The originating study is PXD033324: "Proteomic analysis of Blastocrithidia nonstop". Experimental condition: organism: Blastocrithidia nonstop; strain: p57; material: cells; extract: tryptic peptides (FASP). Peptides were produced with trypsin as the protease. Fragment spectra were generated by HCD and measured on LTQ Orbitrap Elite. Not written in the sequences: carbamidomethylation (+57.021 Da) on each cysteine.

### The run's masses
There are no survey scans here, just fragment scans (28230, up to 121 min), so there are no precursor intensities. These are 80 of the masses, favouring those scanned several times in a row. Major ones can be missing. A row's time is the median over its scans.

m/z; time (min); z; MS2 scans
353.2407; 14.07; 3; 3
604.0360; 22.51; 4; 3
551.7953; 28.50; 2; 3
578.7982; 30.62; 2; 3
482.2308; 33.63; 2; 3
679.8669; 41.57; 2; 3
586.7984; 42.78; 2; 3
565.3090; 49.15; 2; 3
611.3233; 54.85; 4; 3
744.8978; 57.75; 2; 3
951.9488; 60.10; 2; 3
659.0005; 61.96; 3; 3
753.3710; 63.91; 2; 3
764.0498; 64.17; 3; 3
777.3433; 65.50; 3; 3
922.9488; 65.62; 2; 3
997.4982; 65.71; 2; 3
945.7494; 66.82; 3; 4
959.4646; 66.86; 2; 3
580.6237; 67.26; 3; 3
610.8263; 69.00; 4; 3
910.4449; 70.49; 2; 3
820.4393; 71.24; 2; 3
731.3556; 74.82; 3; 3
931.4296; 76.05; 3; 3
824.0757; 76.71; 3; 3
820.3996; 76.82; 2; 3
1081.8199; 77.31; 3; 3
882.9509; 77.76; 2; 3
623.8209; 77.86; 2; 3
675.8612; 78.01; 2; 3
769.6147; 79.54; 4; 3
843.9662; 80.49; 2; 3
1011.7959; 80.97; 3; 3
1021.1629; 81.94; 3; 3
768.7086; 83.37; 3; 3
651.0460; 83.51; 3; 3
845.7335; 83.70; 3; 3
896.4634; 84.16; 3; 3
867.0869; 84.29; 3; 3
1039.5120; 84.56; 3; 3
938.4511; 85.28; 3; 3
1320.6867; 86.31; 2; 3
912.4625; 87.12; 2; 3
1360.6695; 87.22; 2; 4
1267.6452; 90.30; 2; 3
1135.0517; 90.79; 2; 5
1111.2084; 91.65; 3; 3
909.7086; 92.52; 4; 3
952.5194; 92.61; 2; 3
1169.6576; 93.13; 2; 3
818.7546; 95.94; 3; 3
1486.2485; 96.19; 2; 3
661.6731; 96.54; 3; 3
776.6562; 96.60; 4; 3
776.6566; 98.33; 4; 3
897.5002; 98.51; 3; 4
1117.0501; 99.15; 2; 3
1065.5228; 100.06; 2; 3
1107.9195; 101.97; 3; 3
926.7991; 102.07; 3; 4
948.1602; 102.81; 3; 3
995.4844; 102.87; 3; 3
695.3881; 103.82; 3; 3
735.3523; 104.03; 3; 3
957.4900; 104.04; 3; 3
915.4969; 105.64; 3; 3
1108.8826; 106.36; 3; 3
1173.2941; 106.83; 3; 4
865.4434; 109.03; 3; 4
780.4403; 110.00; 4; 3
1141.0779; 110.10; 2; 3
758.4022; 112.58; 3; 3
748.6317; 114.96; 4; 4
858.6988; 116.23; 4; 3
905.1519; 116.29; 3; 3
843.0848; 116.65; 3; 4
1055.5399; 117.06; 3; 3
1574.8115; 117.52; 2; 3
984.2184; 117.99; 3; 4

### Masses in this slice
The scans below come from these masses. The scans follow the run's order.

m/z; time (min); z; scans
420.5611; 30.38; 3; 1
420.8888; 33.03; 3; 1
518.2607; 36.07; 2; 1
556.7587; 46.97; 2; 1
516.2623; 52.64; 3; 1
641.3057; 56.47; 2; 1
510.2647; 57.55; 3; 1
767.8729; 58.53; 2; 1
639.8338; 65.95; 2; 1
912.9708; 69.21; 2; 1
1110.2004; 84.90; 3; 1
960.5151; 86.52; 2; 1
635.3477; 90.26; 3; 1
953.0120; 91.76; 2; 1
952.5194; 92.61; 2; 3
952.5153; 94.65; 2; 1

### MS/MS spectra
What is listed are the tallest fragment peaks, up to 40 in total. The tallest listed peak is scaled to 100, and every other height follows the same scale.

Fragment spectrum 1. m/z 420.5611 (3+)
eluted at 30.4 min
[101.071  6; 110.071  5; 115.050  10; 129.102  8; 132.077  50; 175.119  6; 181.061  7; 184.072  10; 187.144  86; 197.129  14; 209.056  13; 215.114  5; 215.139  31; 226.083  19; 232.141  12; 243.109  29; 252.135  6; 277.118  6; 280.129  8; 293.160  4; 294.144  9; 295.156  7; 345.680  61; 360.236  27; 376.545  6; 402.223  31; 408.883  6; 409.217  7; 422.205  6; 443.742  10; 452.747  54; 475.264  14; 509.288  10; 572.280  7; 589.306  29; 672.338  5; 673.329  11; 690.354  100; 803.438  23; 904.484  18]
Rank 1: NQITITNDKGR
ID confidence: almost certain
What each peak is:
m/z 175.12: y1
m/z 232.14: y2
m/z 360.24: y3
m/z 475.26: y4
m/z 589.31: y5
m/z 295.16: y5++
m/z 690.35: y6
m/z 345.68: y6++
m/z 803.44: y7
m/z 402.22: y7++
m/z 904.48: y8
m/z 452.75: y8++
m/z 509.29: y9++
m/z 243.11: b2
m/z 572.28: y5-NH3
m/z 672.34: y6-H2O
m/z 673.33: y6-NH3
m/z 443.74: y8-H2O++
m/z 226.08: b2-NH3
m/z 215.11: a2
m/z 187.14: int. IT-CO
m/z 197.13: int. IT-H2O
m/z 215.14: int. IT
m/z 101.07: imm(Q)

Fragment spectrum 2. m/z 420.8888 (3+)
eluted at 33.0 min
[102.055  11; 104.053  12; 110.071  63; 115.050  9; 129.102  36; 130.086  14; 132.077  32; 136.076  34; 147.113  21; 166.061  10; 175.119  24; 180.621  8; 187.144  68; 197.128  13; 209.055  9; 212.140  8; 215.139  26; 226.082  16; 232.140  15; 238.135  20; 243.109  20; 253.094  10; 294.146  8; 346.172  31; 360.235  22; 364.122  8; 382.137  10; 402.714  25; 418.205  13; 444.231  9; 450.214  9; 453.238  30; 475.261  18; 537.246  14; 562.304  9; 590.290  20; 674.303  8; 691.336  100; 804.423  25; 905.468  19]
Against scan 1, this peptide measures about 0.98 Da heavier. Recurring here: scan 1's b2, y1, y2, y3 and y4. Shifted by that mass, divided by the ion's charge: that scan's y5 to 590.29, y6 to 691.34, y6++ to 346.17, y7 to 804.42, y7++ to 402.71.
Rank 1: NQITITN[Deamidated]DKGR
ID confidence: almost certain
What each peak is:
m/z 175.12: y1
m/z 232.14: y2
m/z 360.24: y3
m/z 180.62: y3++
m/z 475.26: y4
m/z 238.14: y4++
m/z 590.29: y5
m/z 691.34: y6
m/z 346.17: y6++
m/z 804.42: y7
m/z 402.71: y7++
m/z 905.47: y8
m/z 453.24: y8++
m/z 243.11: b2
m/z 444.23: y8-H2O++
m/z 226.08: b2-NH3
m/z 187.14: int. IT-CO
m/z 197.13: int. IT-H2O
m/z 215.14: int. IT

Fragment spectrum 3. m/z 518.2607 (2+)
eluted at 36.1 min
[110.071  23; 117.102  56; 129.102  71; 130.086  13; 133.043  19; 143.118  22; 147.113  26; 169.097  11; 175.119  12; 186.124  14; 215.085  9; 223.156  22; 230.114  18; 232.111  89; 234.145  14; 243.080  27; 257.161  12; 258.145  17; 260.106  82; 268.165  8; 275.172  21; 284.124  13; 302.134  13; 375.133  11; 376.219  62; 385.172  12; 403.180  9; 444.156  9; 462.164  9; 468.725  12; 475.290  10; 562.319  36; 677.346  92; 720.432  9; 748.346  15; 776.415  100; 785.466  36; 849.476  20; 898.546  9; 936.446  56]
Rank 1: VCVDSVTQK
ID confidence: almost certain
What each peak is:
m/z 147.11: y1
m/z 275.17: y2
m/z 376.22: y3
m/z 475.29: y4
m/z 562.32: y5
m/z 677.35: y6
m/z 776.42: y7
m/z 936.45: y8
m/z 468.73: y8++
m/z 260.11: b2
m/z 129.10: y1-H2O
m/z 130.09: y1-NH3
m/z 257.16: y2-H2O
m/z 258.15: y2-NH3
m/z 232.11: a2
m/z 230.11: int. TQ
m/z 284.12: int. VDS-H2O
m/z 302.13: int. VDS
m/z 375.13: int. CVD
m/z 403.18: int. DSVT
m/z 462.16: int. CVDS
m/z 133.04: imm(C(cam))

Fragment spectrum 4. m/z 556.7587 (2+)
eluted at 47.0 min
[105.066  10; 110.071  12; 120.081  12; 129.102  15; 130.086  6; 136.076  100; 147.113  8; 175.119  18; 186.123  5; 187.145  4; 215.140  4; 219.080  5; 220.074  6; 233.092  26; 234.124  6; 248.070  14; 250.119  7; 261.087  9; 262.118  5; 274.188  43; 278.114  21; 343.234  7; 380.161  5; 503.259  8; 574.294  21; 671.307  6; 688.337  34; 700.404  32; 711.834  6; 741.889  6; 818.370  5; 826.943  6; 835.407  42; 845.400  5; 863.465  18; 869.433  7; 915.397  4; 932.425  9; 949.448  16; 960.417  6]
Rank 1: YNFNANDVR
ID confidence: almost certain
What each peak is:
m/z 175.12: y1
m/z 274.19: y2
m/z 503.26: y4
m/z 574.29: y5
m/z 688.34: y6
m/z 835.41: y7
m/z 949.45: y8
m/z 278.11: b2
m/z 671.31: y6-NH3
m/z 932.43: y8-NH3
m/z 261.09: b2-NH3
m/z 250.12: a2
m/z 234.12: int. NF-CO
m/z 262.12: int. NF
m/z 120.08: imm(F)
m/z 136.08: imm(Y)

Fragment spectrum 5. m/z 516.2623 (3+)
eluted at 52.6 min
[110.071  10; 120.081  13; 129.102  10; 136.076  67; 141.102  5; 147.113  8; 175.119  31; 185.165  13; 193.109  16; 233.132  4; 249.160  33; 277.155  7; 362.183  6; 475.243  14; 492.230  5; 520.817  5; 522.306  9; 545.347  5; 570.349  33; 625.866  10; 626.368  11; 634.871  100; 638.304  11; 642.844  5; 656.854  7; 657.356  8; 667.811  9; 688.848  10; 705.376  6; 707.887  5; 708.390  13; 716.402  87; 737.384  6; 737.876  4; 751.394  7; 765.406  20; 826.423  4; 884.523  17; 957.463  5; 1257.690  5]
Rank 1: APARPGPM[Oxidation]LYGWGR as its M+2 isotope
ID confidence: more likely than not
Close rivals: APARP[Oxidation]GPMLYGWGR as its M+2 isotope - less likely
What each peak is under the best match:
m/z 175.12: y1
m/z 475.24: y4
m/z 638.30: y5
m/z 751.39: y6
m/z 688.85: y12++
m/z 737.38: y13++
m/z 656.85: y12-CH4SO++
m/z 705.38: y13-CH4SO++
m/z 141.10: a2
m/z 136.08: imm(Y)
m/z 657.36: y12-CH4SO++ isotope

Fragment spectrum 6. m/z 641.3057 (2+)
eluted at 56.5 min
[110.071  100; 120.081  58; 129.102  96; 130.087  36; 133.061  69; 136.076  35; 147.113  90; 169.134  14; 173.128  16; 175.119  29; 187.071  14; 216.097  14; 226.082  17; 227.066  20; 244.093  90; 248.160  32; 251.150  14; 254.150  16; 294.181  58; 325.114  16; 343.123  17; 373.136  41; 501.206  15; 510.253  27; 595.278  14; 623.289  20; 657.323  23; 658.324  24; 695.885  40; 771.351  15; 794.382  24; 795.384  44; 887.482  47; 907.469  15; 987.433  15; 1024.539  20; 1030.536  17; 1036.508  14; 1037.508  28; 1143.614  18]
Rank 1: DQELHFSEFK as its M+2 isotope
ID confidence: almost certain
What each peak is:
m/z 147.11: y1
m/z 294.18: y2
m/z 510.25: y4
m/z 657.32: y5
m/z 794.38: y6
m/z 907.47: y7
m/z 1036.51: y8
m/z 244.09: b2
m/z 373.14: b3
m/z 129.10: y1-H2O
m/z 130.09: y1-NH3
m/z 226.08: b2-H2O
m/z 227.07: b2-NH3
m/z 216.10: a2
m/z 251.15: int. LH
m/z 501.21: int. HFSE
m/z 110.07: imm(H)
m/z 120.08: imm(F)
m/z 658.32: y5 isotope
m/z 795.38: y6 isotope
m/z 1037.51: y8 isotope

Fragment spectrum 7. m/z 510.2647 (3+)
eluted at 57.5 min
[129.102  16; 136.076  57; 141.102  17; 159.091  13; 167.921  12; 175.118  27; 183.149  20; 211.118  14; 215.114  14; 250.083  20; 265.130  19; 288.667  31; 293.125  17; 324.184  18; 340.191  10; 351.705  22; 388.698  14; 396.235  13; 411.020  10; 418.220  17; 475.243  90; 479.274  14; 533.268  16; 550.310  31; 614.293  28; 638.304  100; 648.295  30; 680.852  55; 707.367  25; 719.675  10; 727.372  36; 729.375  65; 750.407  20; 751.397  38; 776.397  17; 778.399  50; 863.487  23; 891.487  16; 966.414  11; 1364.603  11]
Rank 1: APARPGPMLYGWGR
ID confidence: almost certain
What each peak is:
m/z 175.12: y1
m/z 418.22: y3
m/z 475.24: y4
m/z 638.30: y5
m/z 751.40: y6
m/z 680.85: y12++
m/z 729.38: y13++
m/z 396.24: b4
m/z 550.31: b6
m/z 324.18: b7++
m/z 778.40: b8
m/z 891.49: b9
m/z 215.11: y2-NH3
m/z 141.10: a2
m/z 750.41: a8
m/z 863.49: a9
m/z 479.27: int. PARPG
m/z 136.08: imm(Y)
m/z 159.09: imm(W)

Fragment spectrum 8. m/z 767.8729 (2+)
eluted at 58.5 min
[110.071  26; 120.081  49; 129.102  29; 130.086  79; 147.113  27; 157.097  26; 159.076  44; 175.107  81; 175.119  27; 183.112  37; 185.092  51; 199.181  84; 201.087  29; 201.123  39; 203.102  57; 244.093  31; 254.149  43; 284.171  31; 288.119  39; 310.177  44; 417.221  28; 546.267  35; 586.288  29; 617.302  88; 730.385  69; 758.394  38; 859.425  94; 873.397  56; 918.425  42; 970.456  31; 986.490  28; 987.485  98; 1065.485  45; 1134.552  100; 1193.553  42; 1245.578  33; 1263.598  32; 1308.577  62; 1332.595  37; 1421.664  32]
Rank 1: IIDGAFCGFGGGVHK
ID confidence: almost certain
What each peak is:
m/z 147.11: y1
m/z 284.17: y2
m/z 758.39: y8
m/z 918.43: y9
m/z 1065.49: y10
m/z 1193.55: y12
m/z 1308.58: y13
m/z 1421.66: y14
m/z 129.10: y1-H2O
m/z 130.09: y1-NH3
m/z 199.18: a2
m/z 244.09: int. DGA
m/z 110.07: imm(H)
m/z 120.08: imm(F)

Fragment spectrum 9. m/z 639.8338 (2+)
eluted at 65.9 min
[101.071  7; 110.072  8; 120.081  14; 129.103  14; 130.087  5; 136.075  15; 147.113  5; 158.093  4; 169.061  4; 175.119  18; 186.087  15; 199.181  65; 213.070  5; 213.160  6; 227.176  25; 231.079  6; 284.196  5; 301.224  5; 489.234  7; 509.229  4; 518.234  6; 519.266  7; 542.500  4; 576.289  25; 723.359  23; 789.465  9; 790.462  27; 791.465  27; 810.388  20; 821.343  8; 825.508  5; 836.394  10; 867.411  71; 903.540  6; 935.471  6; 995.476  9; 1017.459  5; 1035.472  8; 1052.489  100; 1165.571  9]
Rank 1: LLGQGSFGSAWR
ID confidence: almost certain
What each peak is:
m/z 175.12: y1
m/z 519.27: y4
m/z 576.29: y5
m/z 723.36: y6
m/z 810.39: y7
m/z 867.41: y8
m/z 995.48: y9
m/z 1052.49: y10
m/z 1165.57: y11
m/z 227.18: b2
m/z 284.20: b3
m/z 158.09: y1-NH3
m/z 489.23: y9-H2O++
m/z 1035.47: y10-NH3
m/z 518.23: y10-NH3++
m/z 199.18: a2
m/z 186.09: int. GQ
m/z 101.07: imm(Q)
m/z 120.08: imm(F)

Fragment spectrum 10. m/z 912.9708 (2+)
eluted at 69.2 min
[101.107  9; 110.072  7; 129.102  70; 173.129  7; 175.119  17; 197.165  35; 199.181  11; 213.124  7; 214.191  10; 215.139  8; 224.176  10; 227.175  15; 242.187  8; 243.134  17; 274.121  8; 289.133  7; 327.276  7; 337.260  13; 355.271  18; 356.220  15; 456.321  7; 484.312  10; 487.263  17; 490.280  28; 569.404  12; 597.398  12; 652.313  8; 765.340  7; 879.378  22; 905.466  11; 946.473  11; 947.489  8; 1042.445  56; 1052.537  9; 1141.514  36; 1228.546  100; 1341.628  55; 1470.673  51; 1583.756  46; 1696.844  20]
Rank 1: KLLELSVYNCDLAMR
ID confidence: almost certain
What each peak is:
m/z 175.12: y1
m/z 490.28: y4
m/z 765.34: y6
m/z 879.38: y7
m/z 1042.45: y8
m/z 1141.51: y9
m/z 1228.55: y10
m/z 1341.63: y11
m/z 1470.67: y12
m/z 1583.76: y13
m/z 1696.84: y14
m/z 242.19: b2
m/z 355.27: b3
m/z 484.31: b4
m/z 597.40: b5
m/z 289.13: y2-NH3
m/z 224.18: b2-H2O
m/z 337.26: b3-H2O
m/z 101.11: a1
m/z 214.19: a2
m/z 327.28: a3
m/z 456.32: a4
m/z 569.40: a5
m/z 199.18: int. LL-CO
m/z 215.14: int. LE-CO
m/z 227.18: int. LL
m/z 243.13: int. LE
m/z 356.22: int. LLE

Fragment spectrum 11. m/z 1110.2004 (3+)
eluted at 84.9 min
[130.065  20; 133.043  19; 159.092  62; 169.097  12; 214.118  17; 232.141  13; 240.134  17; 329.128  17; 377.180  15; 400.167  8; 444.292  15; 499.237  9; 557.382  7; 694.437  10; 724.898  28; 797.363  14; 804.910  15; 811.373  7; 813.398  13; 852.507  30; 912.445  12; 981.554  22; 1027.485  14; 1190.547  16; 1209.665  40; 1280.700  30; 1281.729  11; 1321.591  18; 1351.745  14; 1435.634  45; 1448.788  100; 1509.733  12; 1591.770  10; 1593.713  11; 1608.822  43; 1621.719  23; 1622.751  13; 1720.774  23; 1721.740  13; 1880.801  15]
Rank 1: VNFIGEH[Oxidation]VDYMGGWVCPAAVEEGTHILVGR
ID confidence: almost certain
What each peak is:
m/z 232.14: y2
m/z 444.29: y4
m/z 557.38: y5
m/z 694.44: y6
m/z 852.51: y8
m/z 981.55: y9
m/z 1209.67: y11
m/z 1280.70: y12
m/z 1351.75: y13
m/z 1448.79: y14
m/z 724.90: y14++
m/z 1608.82: y15
m/z 804.91: y15++
m/z 214.12: b2
m/z 813.40: b7
m/z 912.45: b8
m/z 1027.49: b9
m/z 1190.55: b10
m/z 1321.59: b11
m/z 1435.63: b13
m/z 1621.72: b14
m/z 811.37: b14++
m/z 1720.77: b15
m/z 1880.80: b16
m/z 1591.77: y15-NH3
m/z 1593.71: a14
m/z 169.10: int. PA
m/z 240.13: int. PAA
m/z 329.13: int. CPA
m/z 400.17: int. CPAA
m/z 133.04: imm(C(cam))
m/z 159.09: imm(W)

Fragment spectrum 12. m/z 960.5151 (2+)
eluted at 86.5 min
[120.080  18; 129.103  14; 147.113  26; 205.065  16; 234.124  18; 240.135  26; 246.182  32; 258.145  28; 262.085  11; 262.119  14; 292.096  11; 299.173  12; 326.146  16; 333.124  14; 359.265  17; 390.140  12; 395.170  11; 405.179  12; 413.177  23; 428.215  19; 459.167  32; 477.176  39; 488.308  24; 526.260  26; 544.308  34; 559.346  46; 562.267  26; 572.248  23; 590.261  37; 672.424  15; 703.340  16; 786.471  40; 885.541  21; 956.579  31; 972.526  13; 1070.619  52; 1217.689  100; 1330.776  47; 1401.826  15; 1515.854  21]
Rank 1: ISGM[Oxidation]GGAIFNAVNIAEIVK
ID confidence: almost certain
What each peak is:
m/z 147.11: y1
m/z 246.18: y2
m/z 359.27: y3
m/z 488.31: y4
m/z 559.35: y5
m/z 672.42: y6
m/z 786.47: y7
m/z 885.54: y8
m/z 956.58: y9
m/z 1070.62: y10
m/z 1217.69: y11
m/z 1330.78: y12
m/z 1515.85: y15
m/z 258.15: b3
m/z 405.18: b4
m/z 590.26: b7
m/z 703.34: b8
m/z 129.10: y1-H2O
m/z 240.14: b3-H2O
m/z 526.26: b7-CH4SO
m/z 572.25: b7-H2O
m/z 562.27: a7
m/z 205.07: int. GM[Oxidation]
m/z 234.12: int. FN-CO
m/z 262.09: int. GM[Oxidation]G
m/z 262.12: int. FN
m/z 292.10: int. SGM[Oxidation]
m/z 299.17: int. NIA
m/z 333.12: int. M[Oxidation]GGA
m/z 428.22: int. NIAE
m/z 120.08: imm(F)

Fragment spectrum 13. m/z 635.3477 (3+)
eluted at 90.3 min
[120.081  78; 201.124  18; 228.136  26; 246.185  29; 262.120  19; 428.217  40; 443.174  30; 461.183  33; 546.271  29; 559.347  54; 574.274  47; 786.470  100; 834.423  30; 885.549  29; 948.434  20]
Relative to scan 12, this peptide measures about 15.99 Da lighter. Shared peaks include that scan's y2, y5, y7 and y8. Shifted by that mass: scan 12's b7 to 574.27.
Rank 1: ISGMGGAIFNAVNIAEIVK
ID confidence: highly likely
What each peak is:
m/z 246.19: y2
m/z 559.35: y5
m/z 786.47: y7
m/z 885.55: y8
m/z 201.12: b2
m/z 574.27: b7
m/z 834.42: b9
m/z 546.27: a7
m/z 228.14: int. NI
m/z 262.12: int. FN
m/z 428.22: int. NIAE
m/z 120.08: imm(F)

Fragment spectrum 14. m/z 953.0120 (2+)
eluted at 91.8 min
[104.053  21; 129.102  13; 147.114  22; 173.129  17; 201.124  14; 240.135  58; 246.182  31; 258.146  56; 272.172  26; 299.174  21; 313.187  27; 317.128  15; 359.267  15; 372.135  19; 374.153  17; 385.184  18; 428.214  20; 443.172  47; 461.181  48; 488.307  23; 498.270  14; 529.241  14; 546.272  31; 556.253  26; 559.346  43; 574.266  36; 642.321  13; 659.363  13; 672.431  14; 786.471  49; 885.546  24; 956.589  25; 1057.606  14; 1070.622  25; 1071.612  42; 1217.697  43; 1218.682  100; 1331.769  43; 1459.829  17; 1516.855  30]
Against scan 13, this peptide measures about 0.99 Da heavier. Recurring here: scan 13's b2, b7, y2, y5, y7 and y8.
Rank 1: ISGMGGAIFN[Deamidated]AVNIAEIVK
ID confidence: almost certain
What each peak is:
m/z 147.11: y1
m/z 246.18: y2
m/z 359.27: y3
m/z 488.31: y4
m/z 559.35: y5
m/z 672.43: y6
m/z 786.47: y7
m/z 885.55: y8
m/z 956.59: y9
m/z 1071.61: y10
m/z 1218.68: y11
m/z 1331.77: y12
m/z 1459.83: y14
m/z 1516.86: y15
m/z 201.12: b2
m/z 258.15: b3
m/z 574.27: b7
m/z 129.10: y1-H2O
m/z 240.14: b3-H2O
m/z 556.25: b7-H2O
m/z 173.13: a2
m/z 546.27: a7
m/z 299.17: int. NIA
m/z 317.13: int. MGGA
m/z 428.21: int. NIAE
m/z 104.05: imm(M)

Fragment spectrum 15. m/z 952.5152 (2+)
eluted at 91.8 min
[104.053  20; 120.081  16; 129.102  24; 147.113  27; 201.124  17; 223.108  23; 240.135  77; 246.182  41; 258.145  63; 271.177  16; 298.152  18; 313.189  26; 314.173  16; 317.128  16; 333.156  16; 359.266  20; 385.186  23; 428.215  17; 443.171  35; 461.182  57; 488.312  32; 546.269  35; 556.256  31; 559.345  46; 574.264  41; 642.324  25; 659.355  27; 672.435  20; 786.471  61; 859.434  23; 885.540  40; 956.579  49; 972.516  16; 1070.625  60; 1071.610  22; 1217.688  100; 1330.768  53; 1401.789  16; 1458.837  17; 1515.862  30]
The same neutral mass as scan 13, at another charge, but 2 min later. Shared peaks include scan 13's b2, b7, y2, y5, y7 and y8.
Rank 1: ISGMGGAIFNAVNIAEIVK
ID confidence: almost certain
What each peak is:
m/z 147.11: y1
m/z 246.18: y2
m/z 359.27: y3
m/z 488.31: y4
m/z 559.35: y5
m/z 672.44: y6
m/z 786.47: y7
m/z 885.54: y8
m/z 956.58: y9
m/z 1070.63: y10
m/z 1217.69: y11
m/z 1330.77: y12
m/z 1458.84: y14
m/z 1515.86: y15
m/z 201.12: b2
m/z 258.15: b3
m/z 574.26: b7
m/z 129.10: y1-H2O
m/z 240.14: b3-H2O
m/z 556.26: b7-H2O
m/z 546.27: a7
m/z 314.17: int. IAE
m/z 317.13: int. MGGA
m/z 333.16: int. FNA
m/z 428.22: int. NIAE
m/z 104.05: imm(M)
m/z 120.08: imm(F)

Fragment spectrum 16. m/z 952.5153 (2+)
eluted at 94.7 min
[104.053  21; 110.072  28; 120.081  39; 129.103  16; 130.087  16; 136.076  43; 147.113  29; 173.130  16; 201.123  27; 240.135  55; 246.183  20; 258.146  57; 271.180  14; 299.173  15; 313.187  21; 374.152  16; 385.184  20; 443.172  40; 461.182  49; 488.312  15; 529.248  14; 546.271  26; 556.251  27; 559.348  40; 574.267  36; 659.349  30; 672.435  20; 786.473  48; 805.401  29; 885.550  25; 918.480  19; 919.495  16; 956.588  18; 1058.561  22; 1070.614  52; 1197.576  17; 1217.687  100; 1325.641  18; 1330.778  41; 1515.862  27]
The same precursor as scan 15, but 3 min later. Shared peaks include that scan's y6, y7, y8, y9, y10, y11, y12 and y15.
Rank 1: ISGMGGAIFNAVNIAEIVK
ID confidence: almost certain
What each peak is:
m/z 147.11: y1
m/z 246.18: y2
m/z 488.31: y4
m/z 559.35: y5
m/z 672.44: y6
m/z 786.47: y7
m/z 885.55: y8
m/z 956.59: y9
m/z 1070.61: y10
m/z 1217.69: y11
m/z 1330.78: y12
m/z 1515.86: y15
m/z 201.12: b2
m/z 258.15: b3
m/z 574.27: b7
m/z 129.10: y1-H2O
m/z 130.09: y1-NH3
m/z 240.14: b3-H2O
m/z 556.25: b7-H2O
m/z 173.13: a2
m/z 546.27: a7
m/z 299.17: int. NIA
m/z 104.05: imm(M)
m/z 120.08: imm(F)

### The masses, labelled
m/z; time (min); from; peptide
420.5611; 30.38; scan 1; NQITITNDKGR
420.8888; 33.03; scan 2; NQITITN[Deamidated]DKGR
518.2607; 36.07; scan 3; VCVDSVTQK
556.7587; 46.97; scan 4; YNFNANDVR
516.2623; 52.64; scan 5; APARPGPM[Oxidation]LYGWGR as its M+2 isotope (site uncertain)
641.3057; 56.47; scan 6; DQELHFSEFK as its M+2 isotope
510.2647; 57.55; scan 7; APARPGPMLYGWGR
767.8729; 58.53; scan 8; IIDGAFCGFGGGVHK
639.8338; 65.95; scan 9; LLGQGSFGSAWR
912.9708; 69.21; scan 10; KLLELSVYNCDLAMR
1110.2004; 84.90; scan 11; VNFIGEH[Oxidation]VDYMGGWVCPAAVEEGTHILVGR
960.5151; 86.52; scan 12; ISGM[Oxidation]GGAIFNAVNIAEIVK
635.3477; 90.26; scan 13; ISGMGGAIFNAVNIAEIVK
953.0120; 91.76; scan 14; ISGMGGAIFN[Deamidated]AVNIAEIVK
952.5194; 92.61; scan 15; ISGMGGAIFNAVNIAEIVK
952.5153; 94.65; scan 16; ISGMGGAIFNAVNIAEIVK